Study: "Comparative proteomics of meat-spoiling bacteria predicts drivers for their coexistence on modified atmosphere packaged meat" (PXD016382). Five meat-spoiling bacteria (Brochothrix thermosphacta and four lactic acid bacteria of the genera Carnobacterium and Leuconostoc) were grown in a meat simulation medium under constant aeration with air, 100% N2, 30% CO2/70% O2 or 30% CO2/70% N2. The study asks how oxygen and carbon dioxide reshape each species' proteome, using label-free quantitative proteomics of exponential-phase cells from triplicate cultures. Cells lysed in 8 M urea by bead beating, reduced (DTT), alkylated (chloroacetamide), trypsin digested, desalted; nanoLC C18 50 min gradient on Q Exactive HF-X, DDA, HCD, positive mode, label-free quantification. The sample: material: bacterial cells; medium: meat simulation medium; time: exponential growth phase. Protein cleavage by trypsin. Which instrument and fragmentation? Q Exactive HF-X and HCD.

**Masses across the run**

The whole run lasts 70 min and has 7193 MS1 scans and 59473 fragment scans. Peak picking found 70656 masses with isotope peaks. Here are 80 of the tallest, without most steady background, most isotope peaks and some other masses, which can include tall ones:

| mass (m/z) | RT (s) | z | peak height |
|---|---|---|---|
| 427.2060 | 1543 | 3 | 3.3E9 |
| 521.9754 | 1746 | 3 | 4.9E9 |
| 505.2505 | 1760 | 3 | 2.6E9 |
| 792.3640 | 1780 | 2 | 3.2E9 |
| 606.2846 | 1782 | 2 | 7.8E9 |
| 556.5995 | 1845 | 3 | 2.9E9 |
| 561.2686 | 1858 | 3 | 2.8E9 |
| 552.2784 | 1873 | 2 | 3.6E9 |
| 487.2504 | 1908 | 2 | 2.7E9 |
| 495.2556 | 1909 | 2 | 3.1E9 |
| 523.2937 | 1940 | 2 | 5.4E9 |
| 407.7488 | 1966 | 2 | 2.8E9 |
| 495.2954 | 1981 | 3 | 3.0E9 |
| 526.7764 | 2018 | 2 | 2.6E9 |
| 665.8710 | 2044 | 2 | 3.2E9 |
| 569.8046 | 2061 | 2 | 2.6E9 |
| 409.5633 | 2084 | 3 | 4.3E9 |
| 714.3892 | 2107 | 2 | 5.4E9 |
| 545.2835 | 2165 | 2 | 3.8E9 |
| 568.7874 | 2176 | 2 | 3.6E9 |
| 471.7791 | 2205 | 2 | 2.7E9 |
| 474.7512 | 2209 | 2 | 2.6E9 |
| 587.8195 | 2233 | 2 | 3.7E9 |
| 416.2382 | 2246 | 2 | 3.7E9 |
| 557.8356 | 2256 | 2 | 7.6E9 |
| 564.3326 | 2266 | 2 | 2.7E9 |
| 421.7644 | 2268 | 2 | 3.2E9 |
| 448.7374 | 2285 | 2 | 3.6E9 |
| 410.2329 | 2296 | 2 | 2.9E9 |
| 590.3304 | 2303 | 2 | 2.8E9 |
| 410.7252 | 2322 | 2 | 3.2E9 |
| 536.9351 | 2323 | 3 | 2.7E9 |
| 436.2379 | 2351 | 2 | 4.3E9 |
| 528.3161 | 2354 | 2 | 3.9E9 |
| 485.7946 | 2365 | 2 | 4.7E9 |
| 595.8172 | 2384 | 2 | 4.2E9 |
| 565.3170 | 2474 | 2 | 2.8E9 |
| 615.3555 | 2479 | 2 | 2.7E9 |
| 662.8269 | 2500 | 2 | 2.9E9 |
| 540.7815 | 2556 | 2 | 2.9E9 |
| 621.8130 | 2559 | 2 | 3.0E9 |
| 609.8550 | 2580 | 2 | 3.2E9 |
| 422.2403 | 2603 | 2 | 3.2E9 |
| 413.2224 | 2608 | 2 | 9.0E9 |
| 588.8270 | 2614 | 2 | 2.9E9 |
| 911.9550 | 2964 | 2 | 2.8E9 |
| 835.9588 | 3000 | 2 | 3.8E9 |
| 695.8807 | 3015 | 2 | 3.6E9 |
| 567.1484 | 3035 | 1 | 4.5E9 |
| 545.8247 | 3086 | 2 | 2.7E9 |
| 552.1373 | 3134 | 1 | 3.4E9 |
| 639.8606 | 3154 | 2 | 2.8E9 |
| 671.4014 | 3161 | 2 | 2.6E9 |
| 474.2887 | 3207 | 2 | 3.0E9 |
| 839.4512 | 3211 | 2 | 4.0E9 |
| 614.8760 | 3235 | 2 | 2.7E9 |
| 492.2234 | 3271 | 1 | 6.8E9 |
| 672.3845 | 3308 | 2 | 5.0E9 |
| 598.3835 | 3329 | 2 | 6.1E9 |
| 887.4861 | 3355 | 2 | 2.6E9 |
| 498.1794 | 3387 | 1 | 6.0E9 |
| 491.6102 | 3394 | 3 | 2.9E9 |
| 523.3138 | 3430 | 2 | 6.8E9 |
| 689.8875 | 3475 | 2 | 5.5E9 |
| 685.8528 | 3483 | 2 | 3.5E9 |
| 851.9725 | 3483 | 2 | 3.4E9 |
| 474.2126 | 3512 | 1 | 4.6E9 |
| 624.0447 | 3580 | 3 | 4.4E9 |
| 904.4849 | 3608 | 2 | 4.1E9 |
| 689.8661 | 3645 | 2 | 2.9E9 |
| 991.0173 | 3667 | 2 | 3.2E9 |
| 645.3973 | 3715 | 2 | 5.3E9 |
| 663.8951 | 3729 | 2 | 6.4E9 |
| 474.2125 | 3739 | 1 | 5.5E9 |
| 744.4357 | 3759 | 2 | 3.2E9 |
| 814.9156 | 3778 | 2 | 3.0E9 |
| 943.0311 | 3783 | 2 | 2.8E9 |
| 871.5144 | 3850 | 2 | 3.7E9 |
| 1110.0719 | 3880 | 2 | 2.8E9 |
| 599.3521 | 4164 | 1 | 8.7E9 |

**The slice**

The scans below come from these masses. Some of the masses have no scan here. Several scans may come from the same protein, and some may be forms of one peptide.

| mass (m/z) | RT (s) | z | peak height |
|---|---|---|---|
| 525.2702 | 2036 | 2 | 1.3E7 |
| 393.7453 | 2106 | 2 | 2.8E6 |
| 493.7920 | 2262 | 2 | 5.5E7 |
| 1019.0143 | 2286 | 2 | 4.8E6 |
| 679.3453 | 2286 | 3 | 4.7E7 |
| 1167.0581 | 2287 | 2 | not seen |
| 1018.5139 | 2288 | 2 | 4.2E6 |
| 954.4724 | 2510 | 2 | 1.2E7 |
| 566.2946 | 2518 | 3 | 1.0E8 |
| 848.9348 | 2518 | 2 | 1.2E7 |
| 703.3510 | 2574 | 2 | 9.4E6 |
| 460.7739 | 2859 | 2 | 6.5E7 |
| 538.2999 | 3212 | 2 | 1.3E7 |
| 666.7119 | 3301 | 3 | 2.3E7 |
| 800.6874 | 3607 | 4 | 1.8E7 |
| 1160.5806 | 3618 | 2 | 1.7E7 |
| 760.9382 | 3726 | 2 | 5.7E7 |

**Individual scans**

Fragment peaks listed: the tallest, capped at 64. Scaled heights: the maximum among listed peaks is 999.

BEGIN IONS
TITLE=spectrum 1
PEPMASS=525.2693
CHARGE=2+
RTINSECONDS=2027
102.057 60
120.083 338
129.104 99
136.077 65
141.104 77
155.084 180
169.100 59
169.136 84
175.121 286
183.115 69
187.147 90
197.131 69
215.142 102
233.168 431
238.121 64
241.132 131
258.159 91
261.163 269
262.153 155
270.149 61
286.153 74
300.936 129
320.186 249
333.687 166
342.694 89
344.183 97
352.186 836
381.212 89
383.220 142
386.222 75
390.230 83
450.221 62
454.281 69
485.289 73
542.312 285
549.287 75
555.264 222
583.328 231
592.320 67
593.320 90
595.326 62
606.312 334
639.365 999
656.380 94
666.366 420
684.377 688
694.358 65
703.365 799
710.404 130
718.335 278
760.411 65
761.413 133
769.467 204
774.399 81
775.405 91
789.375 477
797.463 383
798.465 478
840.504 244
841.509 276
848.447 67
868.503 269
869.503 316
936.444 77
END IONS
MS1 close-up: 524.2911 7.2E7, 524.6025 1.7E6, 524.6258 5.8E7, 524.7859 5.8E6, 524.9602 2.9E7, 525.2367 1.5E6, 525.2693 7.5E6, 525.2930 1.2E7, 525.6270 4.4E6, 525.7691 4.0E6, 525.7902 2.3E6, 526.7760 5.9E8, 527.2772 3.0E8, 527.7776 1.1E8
Shortlist:
1. LFAYGDAHR [very strong]
Peak assignments:
120.083 imm. F
136.077 imm. Y
175.121 y1
233.168 a2
261.163 b2
383.220 y3
555.264 y5
718.335 y6
789.375 y7
936.444 y8

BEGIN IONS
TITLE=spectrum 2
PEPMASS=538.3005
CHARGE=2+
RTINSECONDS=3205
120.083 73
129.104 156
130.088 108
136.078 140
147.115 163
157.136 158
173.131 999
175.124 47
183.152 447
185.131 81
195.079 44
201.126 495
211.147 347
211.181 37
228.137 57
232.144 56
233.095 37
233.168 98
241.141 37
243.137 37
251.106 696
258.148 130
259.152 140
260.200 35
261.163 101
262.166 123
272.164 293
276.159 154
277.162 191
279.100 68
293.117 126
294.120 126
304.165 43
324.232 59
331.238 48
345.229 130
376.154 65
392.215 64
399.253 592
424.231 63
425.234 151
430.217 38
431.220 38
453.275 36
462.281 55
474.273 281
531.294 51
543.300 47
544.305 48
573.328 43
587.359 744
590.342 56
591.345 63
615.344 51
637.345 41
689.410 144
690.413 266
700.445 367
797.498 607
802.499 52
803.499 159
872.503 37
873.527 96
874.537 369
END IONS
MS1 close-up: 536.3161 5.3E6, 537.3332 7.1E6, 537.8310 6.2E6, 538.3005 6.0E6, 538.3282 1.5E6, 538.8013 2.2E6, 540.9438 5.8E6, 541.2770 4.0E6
Shortlist:
1. DYPLIELGR [very strong]
Peak assignments:
136.078 imm. Y
175.124 y1
232.144 y2
251.106 a2
279.100 b2
324.232 int. PLI
345.229 y3
376.154 b3
399.253 y7(2+)
453.275 int. PLIE
474.273 y4
587.359 y5
700.445 y6
797.498 y7
Probably mixed in: SLAIVQMAIK, 2+, precursor 537.33. Ions: y1 147.115, b2 201.126, y2 260.200, b3 272.164, y3 331.238, y4 462.281, y5 590.342, y6 689.410, y7 802.499

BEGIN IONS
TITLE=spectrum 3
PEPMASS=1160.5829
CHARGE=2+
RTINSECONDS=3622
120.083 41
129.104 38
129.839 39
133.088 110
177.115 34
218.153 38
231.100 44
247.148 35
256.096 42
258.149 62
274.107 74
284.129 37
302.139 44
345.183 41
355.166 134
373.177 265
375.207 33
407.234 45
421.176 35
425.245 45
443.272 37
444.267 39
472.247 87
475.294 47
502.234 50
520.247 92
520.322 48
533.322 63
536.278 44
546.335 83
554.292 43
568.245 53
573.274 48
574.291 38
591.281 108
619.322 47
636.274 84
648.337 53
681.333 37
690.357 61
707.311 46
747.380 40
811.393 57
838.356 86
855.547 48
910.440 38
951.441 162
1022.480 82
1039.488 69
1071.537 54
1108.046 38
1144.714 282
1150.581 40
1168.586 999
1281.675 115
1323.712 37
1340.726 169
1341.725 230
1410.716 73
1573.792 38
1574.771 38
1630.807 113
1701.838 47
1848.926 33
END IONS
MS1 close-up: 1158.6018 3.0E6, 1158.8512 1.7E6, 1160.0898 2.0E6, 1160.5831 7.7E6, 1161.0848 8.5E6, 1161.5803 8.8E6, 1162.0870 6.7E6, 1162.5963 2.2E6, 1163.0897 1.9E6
Shortlist:
1. VDSAVFAGYEIPPYYDAMIAK [very strong]
Peak assignments:
120.083 imm. F
129.104 y1-H2O
218.153 y2
247.148 int. VF
256.096 int. DSA-H2O
258.149 int. SAV
274.107 int. DSA
284.129 b3-H2O
302.139 b3
345.183 a4
355.166 b4-H2O
373.177 b4
375.207 int. VFAG
421.176 int. AGYE
444.267 y4-H2O
472.247 b5
533.322 y5
619.322 b6
636.274 int. PPYYD
690.357 b7
707.311 int. PPYYDA
747.380 b8
910.440 b9
1039.488 b10
1071.537 y9
1150.581 y10-H2O
1168.586 y10
1281.675 y11
1410.716 y12
1573.792 y13
1630.807 y14
1701.838 y15
1848.926 y16

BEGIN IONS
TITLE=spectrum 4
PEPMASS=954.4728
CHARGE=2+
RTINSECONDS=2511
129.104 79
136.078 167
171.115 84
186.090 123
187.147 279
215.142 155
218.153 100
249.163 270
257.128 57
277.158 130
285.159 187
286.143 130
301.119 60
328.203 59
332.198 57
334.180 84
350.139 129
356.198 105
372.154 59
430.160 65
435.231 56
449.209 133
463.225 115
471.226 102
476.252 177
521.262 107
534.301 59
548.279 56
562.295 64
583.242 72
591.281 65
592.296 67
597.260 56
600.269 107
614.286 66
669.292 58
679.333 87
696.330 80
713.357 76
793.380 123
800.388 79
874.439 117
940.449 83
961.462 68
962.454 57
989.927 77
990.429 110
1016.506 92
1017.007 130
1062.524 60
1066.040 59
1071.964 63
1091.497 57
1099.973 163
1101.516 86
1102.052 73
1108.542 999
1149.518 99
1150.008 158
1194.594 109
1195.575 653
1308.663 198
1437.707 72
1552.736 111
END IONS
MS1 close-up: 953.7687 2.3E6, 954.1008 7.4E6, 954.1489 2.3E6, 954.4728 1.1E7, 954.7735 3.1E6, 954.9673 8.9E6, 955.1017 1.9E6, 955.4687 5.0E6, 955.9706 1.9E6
Shortlist:
1. VANADELSPAFNSASSEAK [strong]
Peak assignments:
129.104 y1-H2O
171.115 b2
186.090 int. AN
218.153 y2
257.128 int. ANA
285.159 b3
301.119 int. NAD
328.203 a4
356.198 b4
372.154 int. ANAD
430.160 int. NADE
471.226 b5
521.262 y5
583.242 b6-NH3
592.296 y6
600.269 b6
679.333 y7
696.330 b7-NH3
713.357 b7
793.380 y8
800.388 b8
940.449 y9
1108.542 y11
1195.575 y12
1308.663 y13
1437.707 y14
1552.736 y15

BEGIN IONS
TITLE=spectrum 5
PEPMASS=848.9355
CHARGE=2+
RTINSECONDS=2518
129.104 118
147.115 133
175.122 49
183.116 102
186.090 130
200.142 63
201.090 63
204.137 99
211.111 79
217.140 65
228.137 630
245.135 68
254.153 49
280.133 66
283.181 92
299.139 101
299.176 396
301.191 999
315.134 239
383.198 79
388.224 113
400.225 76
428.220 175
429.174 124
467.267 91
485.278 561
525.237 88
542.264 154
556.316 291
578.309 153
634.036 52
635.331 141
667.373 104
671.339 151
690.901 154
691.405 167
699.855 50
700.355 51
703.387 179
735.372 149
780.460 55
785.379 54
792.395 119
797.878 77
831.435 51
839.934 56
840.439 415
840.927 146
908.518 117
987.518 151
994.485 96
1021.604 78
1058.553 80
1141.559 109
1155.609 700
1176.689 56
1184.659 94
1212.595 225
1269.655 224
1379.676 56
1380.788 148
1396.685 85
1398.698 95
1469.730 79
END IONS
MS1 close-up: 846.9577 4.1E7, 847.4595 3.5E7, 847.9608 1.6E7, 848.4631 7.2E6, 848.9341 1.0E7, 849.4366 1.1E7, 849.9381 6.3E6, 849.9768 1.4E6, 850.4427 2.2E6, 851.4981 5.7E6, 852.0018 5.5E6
Shortlist:
1. INAENPAFHFAPSPGK [very strong]
Peak assignments:
129.104 y1-H2O
147.115 y1
186.090 int. NA
200.142 a2
201.090 int. AE
204.137 y2
211.111 b2-NH3
228.137 b2
283.181 y3-H2O
299.176 b3
301.191 y3
315.134 int. NAE
388.224 y4
400.225 a4
428.220 b4
467.267 y5-H2O
485.278 y5
525.237 b5-NH3
542.264 b5
556.316 y6
578.309 y11(2+)
635.331 y12(2+)
671.339 int. PAFHFA
699.855 y13(2+)
700.355 y13(2+) 13C
703.387 y7
735.372 y14(2+)
792.395 y15(2+)
839.934 prec-H2O(2+)
840.439 y8
987.518 y9
994.485 b9
1058.553 y10
1141.559 b10
1155.609 y11
1212.595 b11
1269.655 y12
1396.685 b13
1398.698 y13
1469.730 y14

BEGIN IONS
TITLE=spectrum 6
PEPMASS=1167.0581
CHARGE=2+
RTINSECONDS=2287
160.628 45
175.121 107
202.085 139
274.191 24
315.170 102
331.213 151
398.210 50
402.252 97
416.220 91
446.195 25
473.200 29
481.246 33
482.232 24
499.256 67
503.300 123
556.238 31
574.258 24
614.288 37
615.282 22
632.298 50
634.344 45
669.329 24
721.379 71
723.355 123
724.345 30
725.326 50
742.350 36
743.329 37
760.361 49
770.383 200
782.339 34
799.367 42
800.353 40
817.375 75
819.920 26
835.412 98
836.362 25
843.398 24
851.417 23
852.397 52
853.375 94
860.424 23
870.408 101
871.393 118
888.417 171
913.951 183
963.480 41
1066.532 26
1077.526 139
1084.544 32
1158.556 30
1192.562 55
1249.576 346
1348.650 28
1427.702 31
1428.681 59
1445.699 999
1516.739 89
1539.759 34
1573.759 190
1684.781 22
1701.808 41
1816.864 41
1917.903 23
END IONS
Shortlist:
1. SNLTTDQGAPVGDNQNSMTAGVR [very strong]
Peak assignments:
175.121 y1
202.085 b2
274.191 y2
315.170 b3
331.213 y3
398.210 b4-H2O
402.252 y4
416.220 b4
446.195 int. TTDQ
499.256 b5-H2O
503.300 y5
614.288 b6-H2O
632.298 b6
634.344 y6
721.379 y7
723.355 y14(2+)
742.350 b7-H2O
743.329 b7-NH3
760.361 b7
799.367 b8-H2O
800.353 b8-NH3
817.375 b8
835.412 y8
851.417 y17(2+)
860.424 a9
870.408 b9-H2O
871.393 b9-NH3
888.417 b9
963.480 y9
1066.532 b11-H2O
1077.526 y10
1084.544 b11
1158.556 prec-NH3(2+)
1192.562 y11
1249.576 y12
1348.650 y13
1427.702 y14-H2O
1428.681 y14-NH3
1445.699 y14
1516.739 y15
1573.759 y16
1684.781 y17-NH3
1701.808 y17
1816.864 y18
1917.903 y19

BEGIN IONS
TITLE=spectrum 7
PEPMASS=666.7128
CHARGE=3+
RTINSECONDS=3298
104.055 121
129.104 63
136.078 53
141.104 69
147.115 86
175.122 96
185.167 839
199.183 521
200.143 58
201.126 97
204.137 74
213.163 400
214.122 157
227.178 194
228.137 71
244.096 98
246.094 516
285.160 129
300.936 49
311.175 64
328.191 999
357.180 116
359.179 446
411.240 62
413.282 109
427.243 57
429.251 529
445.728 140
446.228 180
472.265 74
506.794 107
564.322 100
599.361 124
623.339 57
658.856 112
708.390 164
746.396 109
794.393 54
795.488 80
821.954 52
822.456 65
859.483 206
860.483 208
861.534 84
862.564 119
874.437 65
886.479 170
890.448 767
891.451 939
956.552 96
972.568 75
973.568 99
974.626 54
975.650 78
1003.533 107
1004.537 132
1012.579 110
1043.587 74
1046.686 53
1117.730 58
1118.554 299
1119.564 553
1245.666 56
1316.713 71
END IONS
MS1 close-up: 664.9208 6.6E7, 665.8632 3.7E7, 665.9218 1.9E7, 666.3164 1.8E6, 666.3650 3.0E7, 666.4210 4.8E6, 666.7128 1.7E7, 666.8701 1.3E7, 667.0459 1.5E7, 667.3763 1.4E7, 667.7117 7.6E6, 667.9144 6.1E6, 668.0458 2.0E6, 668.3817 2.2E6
Shortlist:
1. LIENIVAAMSPVKDEQIK [very strong]
Peak assignments:
104.055 imm. M
129.104 y1-H2O
147.115 y1
199.183 a2
227.178 b2
623.339 y11(2+)
658.856 y12(2+)
708.390 y13(2+)
821.954 y15(2+)
822.456 y15(2+) 13C
886.479 y16(2+)
956.552 y8
1043.587 y9
1245.666 y11
1316.713 y12
Probably mixed in: MNLILM[Oxidation]GLPGAGK, 2+, precursor 665.88. Ions: y2 204.137, b2 246.094, b3 359.179, y5 429.251, b4 472.265, y7 599.361, y8 746.396, y9 859.483, y10 972.568

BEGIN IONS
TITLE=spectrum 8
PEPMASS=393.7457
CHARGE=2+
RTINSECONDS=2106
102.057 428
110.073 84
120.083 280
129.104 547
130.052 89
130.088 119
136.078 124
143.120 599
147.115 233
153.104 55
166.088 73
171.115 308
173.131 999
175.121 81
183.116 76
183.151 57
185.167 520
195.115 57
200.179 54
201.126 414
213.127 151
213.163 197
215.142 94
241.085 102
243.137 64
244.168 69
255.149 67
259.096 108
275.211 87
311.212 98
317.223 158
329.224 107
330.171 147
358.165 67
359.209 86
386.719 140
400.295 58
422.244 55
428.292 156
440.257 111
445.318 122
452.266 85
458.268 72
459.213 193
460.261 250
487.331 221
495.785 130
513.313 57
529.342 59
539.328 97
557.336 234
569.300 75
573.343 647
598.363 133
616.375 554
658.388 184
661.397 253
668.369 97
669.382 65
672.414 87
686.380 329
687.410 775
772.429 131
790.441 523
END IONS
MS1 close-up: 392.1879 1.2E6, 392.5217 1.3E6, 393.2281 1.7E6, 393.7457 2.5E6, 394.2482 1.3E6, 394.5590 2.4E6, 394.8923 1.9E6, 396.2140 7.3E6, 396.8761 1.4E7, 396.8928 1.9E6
Shortlist:
1. VAEGLGIK [very strong]
Peak assignments:
102.057 imm. E
129.104 y1-H2O
130.088 y1-NH3
143.120 a2
147.115 y1
153.104 b2-H2O
171.115 b2
244.168 y5(2+)
317.223 y3
487.331 y5
598.363 y6-H2O
616.375 y6
687.410 y7

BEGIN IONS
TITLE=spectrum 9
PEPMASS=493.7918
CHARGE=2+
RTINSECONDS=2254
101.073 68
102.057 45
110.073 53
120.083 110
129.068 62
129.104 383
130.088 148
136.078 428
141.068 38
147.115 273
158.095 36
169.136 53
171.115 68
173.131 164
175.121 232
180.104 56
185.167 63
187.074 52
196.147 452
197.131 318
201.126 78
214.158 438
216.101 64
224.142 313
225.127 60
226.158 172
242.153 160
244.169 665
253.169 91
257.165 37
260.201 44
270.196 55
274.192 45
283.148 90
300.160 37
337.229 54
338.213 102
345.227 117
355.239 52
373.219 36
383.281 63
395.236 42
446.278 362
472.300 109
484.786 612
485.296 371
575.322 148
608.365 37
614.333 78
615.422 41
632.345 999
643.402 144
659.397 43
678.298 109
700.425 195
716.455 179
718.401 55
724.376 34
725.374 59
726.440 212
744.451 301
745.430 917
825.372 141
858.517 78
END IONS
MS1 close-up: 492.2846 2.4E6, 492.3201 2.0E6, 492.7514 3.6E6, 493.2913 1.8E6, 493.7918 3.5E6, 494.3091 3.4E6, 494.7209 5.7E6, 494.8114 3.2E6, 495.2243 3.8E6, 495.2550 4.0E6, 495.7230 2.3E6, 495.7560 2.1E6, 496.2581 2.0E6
Shortlist:
1. QLLGETAVR [moderate]
2. QILGETAVR [very weak]
Leucine and isoleucine cannot be told apart here.
Peak assignments (best match):
101.073 a1
102.057 imm. E
158.095 y1-NH3
171.115 int. LG
175.121 y1
187.074 int. GE
214.158 a2
224.142 b2-H2O
225.127 b2-NH3
242.153 b2
257.165 y2-NH3
274.192 y2
300.160 int. LGE
337.229 b3-H2O
338.213 b3-NH3
345.227 y3
355.239 b3
373.219 y7(2+)
395.236 b4-NH3
446.278 y4
484.786 prec-H2O(2+)
575.322 y5
614.333 y6-H2O
632.345 y6
745.430 y7
858.517 y8

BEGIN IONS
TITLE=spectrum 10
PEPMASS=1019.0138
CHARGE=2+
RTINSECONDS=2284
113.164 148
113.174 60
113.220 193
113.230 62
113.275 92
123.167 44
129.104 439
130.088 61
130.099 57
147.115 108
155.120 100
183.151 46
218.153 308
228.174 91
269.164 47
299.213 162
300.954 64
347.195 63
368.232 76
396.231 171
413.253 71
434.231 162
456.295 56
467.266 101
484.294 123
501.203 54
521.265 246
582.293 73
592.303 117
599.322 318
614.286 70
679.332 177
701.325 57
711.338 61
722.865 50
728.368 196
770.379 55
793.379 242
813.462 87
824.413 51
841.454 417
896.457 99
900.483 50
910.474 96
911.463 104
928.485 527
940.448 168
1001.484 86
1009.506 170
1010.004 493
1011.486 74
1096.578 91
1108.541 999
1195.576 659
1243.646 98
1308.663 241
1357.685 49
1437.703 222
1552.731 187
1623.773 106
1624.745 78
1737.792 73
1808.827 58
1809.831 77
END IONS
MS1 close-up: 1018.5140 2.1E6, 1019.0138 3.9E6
Shortlist:
1. KVANADELSPAFNSASSEAK via the M+1 peak [very strong]
Peak assignments:
129.104 y1-H2O
130.088 y1-NH3
147.115 y1
218.153 y2
228.174 b2
299.213 b3
347.195 y3
396.231 b4-NH3
413.253 b4
434.231 y4
456.295 a5
467.266 b5-NH3
484.294 b5
521.265 y5
582.293 b6-NH3
592.303 y6
599.322 b6
679.332 y7
711.338 b7-NH3
722.865 b14(2+)
728.368 b7
793.379 y8
813.462 a8
841.454 b8
900.483 a9
910.474 b9-H2O
911.463 b9-NH3
928.485 b9
940.448 y9
1009.506 prec-H2O(2+)
1010.004 prec-NH3(2+)
1011.486 y10
1096.578 b11
1108.541 y11
1195.576 y12
1243.646 b12
1308.663 y13
1357.685 b13
1437.703 y14
1552.731 y15
1623.773 y16

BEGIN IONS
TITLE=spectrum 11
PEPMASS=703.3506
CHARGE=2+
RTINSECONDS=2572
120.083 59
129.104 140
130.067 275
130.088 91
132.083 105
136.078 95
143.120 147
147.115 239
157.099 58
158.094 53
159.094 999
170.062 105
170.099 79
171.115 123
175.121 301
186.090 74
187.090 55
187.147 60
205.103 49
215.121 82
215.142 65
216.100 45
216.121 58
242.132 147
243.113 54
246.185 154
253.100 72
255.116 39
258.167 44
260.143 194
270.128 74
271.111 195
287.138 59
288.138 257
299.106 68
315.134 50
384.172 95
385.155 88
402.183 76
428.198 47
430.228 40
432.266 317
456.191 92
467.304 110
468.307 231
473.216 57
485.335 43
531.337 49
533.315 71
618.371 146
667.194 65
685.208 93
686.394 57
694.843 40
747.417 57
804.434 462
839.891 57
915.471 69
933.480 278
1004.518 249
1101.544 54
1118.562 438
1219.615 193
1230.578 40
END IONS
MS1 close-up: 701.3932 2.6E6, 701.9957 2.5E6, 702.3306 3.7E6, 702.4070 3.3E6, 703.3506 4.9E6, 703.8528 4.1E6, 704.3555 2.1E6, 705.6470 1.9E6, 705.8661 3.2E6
Shortlist:
1. WTNAEGESVWVK [very strong]
Peak assignments:
129.104 y1-H2O
130.088 y1-NH3
147.115 y1
158.094 int. NA-CO
159.094 imm. W
186.090 int. NA
216.100 int. TN
246.185 y2
260.143 a2
270.128 b2-H2O
287.138 int. TNA
288.138 b2
315.134 int. NAE
384.172 b3-H2O
385.155 b3-NH3
402.183 b3
432.266 y3
456.191 b4-NH3
473.216 b4
531.337 y4
618.371 y5
694.843 prec-NH3(2+)
747.417 y6
804.434 y7
915.471 y8-H2O
933.480 y8
1004.518 y9
1101.544 y10-NH3
1118.562 y10
1219.615 y11

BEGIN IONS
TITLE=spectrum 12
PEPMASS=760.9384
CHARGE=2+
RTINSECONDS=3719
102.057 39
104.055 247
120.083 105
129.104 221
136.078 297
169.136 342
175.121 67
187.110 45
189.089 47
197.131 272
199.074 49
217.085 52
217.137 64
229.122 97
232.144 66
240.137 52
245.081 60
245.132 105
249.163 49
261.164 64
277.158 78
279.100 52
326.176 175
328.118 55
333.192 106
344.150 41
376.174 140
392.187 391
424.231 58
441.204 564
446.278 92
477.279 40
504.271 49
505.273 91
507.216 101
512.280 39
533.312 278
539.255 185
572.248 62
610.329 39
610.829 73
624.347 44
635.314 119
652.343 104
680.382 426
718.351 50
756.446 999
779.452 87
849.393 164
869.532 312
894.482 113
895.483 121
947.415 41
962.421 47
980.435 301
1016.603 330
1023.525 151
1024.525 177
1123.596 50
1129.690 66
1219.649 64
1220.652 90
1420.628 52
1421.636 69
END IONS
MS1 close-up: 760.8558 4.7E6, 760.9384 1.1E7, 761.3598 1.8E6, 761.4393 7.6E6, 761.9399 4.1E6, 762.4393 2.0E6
Shortlist:
1. IDYLFLPSGGLGLR [strong]
Peak assignments:
120.083 imm. F
136.078 imm. Y
175.121 y1
229.122 b2
392.187 b3
424.231 int. YLF
477.279 a4
505.273 b4
539.255 int. DYLF
624.347 a5
652.343 b5
756.446 y8
869.532 y9
1016.603 y10
1129.690 y11

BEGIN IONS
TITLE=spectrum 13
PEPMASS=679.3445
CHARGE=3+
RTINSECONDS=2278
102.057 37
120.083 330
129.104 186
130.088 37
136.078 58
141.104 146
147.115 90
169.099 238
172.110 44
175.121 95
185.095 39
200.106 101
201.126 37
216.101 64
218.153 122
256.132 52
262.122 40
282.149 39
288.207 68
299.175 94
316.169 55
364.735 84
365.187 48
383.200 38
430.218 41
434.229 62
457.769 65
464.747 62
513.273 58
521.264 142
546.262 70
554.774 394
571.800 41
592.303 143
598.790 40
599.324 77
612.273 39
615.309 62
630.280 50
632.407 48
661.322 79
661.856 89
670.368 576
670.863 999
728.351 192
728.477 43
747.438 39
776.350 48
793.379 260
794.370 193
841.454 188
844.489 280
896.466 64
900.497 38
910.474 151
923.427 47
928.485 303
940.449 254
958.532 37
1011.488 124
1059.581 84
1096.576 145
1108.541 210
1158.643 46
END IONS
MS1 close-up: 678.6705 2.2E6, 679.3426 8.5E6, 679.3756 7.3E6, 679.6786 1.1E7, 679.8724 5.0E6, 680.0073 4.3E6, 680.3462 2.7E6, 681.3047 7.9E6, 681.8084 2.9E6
Relative to scan 4, this peptide measures about 128.08 Da heavier. The peaks in common include scan 4's y2, y5, y6, y8, y9 and y11. Moved by the same mass: that scan's b7 to 841.454 (b8 here), b8 to 928.485 (b9 here).
Shortlist:
1. KVANADELSPAFNSASSEAK [very strong]
Peak assignments:
102.057 imm. E
120.083 imm. F
129.104 y1-H2O
130.088 y1-NH3
141.104 b3-H2O(2+)
147.115 y1
169.099 int. PA
185.095 int. SP
201.126 y2-NH3
218.153 y2
256.132 int. SPA
262.122 int. FN
316.169 int. PAF
430.218 int. PAFN
434.229 y4
464.747 b9(2+)
513.273 b10(2+)
521.264 y5
546.262 y11-NH3(2+)
554.774 y11(2+)
592.303 y6
599.324 b6
661.322 y7-H2O
776.350 y8-NH3
793.379 y8
841.454 b8
910.474 b9-H2O
923.427 y9-NH3
928.485 b9
940.449 y9
1011.488 y10
1096.576 b11
1108.541 y11

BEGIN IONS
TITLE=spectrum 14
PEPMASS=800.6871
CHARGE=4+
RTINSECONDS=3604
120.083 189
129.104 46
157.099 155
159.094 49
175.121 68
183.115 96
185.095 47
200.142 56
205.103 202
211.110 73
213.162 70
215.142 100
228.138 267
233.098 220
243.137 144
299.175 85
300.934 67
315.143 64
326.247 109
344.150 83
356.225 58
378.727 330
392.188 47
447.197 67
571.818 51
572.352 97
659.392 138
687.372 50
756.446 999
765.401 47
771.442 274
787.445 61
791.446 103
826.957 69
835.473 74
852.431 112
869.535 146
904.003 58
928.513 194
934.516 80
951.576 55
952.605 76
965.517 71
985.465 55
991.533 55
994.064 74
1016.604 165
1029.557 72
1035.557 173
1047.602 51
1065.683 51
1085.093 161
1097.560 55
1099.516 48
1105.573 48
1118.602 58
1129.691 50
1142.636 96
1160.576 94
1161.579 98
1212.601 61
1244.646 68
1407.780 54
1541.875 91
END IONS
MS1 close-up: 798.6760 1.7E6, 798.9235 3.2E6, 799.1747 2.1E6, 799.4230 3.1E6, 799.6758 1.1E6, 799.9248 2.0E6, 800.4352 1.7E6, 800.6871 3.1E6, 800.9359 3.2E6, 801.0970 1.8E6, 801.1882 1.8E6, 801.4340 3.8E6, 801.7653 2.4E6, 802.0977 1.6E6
Shortlist:
1. INAENPAFHFAPSPGKIDYLFLPSGGLGLR via the M+1 peak [strong]
Peak assignments:
120.083 imm. F
157.099 int. PS-CO
175.121 y1
185.095 int. PS
200.142 a2
211.110 b2-NH3
228.138 b2
299.175 b3
378.727 y8(2+)
392.188 int. IDY
572.352 y6
659.392 y7
756.446 y8
869.535 y9
994.064 y19(2+)
1016.604 y10
1129.691 y11
1212.601 b11
1407.780 y13

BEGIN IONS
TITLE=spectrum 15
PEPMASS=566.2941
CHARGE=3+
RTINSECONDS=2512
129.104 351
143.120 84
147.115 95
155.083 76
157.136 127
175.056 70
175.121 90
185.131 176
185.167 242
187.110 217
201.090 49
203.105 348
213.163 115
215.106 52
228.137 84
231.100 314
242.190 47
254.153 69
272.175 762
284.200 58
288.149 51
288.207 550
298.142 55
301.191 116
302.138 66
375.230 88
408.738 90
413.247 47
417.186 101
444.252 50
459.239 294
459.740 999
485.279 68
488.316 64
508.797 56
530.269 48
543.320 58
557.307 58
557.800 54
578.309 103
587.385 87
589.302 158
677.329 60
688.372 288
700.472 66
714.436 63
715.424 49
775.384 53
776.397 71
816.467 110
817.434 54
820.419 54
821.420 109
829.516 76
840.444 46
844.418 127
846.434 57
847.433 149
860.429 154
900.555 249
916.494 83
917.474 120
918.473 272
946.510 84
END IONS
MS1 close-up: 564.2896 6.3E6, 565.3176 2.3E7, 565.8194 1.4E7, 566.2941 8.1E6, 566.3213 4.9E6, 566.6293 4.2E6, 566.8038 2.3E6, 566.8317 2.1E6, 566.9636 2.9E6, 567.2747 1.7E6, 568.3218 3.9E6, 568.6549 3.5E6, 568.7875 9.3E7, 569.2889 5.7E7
The same neutral mass as scan 5, at another charge and at about the same time. Shared peaks include scan 5's b2, y1, y3, y5, y8 and y11(2+).
Shortlist:
1. INAENPAFHFAPSPGK [strong]
Peak assignments:
129.104 y1-H2O
147.115 y1
187.110 y2-NH3
228.137 b2
301.191 y3
485.279 y5
578.309 y11(2+)
840.444 y8
Probably mixed in: TEAEIVIVEK, 2+, precursor 565.82. Ions: b2 231.100, b3 302.138, y3 375.230, y4 488.316, y5 587.385, y6 700.472, y7 829.516, y8 900.555

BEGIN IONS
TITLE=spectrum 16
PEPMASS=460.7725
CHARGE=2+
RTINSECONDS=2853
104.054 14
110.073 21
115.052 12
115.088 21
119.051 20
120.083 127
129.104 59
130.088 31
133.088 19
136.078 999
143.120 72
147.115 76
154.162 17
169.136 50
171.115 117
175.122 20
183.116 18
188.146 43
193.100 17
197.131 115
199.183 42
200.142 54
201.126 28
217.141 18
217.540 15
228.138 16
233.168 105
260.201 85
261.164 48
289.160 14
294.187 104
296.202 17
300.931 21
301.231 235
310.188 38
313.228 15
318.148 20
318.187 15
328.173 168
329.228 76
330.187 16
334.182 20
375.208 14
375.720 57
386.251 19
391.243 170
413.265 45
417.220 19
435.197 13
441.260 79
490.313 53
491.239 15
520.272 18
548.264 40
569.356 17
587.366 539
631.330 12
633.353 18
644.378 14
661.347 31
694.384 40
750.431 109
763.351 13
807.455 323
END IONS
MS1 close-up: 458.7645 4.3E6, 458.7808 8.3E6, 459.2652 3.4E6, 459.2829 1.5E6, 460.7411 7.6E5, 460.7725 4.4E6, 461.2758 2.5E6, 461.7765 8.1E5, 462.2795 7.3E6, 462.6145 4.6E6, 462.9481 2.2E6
Shortlist:
1. LGYPVMLK [very strong]
Peak assignments:
104.054 imm. M
129.104 y1-H2O
130.088 y1-NH3
136.078 imm. Y
143.120 a2
147.115 y1
169.136 int. PV-CO
171.115 b2
197.131 int. PV
260.201 y2
294.187 y5(2+)
318.148 int. GYP
328.173 int. PVM
334.182 b3
375.720 y6(2+)
391.243 y3
417.220 int. GYPV
441.260 int. PVML
490.313 y4
491.239 int. YPVM
587.366 y5
633.353 a6
661.347 b6
750.431 y6
807.455 y7

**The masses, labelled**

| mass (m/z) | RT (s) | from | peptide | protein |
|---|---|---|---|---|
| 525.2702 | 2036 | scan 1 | LFAYGDAHR | Catalase (A0A7Z8G4P5) |
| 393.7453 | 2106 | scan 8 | VAEGLGIK | Catalase (A0A7Z8G4P5) |
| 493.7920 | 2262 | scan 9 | QLLGETAVR (I or L uncertain) | accC |
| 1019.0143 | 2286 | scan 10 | KVANADELSPAFNSASSEAK via the M+1 peak | accC |
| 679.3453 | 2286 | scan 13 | KVANADELSPAFNSASSEAK | accC |
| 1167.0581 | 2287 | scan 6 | SNLTTDQGAPVGDNQNSMTAGVR | Catalase (A0A7Z8G4P5) |
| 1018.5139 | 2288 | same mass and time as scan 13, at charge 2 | KVANADELSPAFNSASSEAK | accC |
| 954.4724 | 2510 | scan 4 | VANADELSPAFNSASSEAK | accC |
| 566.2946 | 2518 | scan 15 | INAENPAFHFAPSPGK | accC |
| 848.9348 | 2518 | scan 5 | INAENPAFHFAPSPGK | accC |
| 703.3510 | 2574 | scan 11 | WTNAEGESVWVK | Catalase (A0A7Z8G4P5) |
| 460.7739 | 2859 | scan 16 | LGYPVMLK | accC |
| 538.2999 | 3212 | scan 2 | DYPLIELGR | Catalase (A0A7Z8G4P5) |
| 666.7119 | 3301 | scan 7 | LIENIVAAMSPVKDEQIK | Catalase (A0A7Z8G4P5) |
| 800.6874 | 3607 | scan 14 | INAENPAFHFAPSPGKIDYLFLPSGGLGLR via the M+1 peak | accC |
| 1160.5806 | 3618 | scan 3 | VDSAVFAGYEIPPYYDAMIAK | accC |
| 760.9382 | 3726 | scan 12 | IDYLFLPSGGLGLR | accC |

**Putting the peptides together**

- Scans 1, 2, 6, 7, 8 and 11: 6 peptides of Catalase (CKN69_04550, A0A7Z8G4P5). These scans cover residues 10-32, 207-218, 292-300, 340-348, 442-459 and 477-484 of its 485 residues.
- Scans 3, 4, 5, 9, 10, 12, 13, 14, 15 and 16: 8 peptides of Biotin carboxylase (accC, A0A7Z8D067). These scans cover residues 151-158, 170-189, 253-261 and 339-389 of its 456 residues.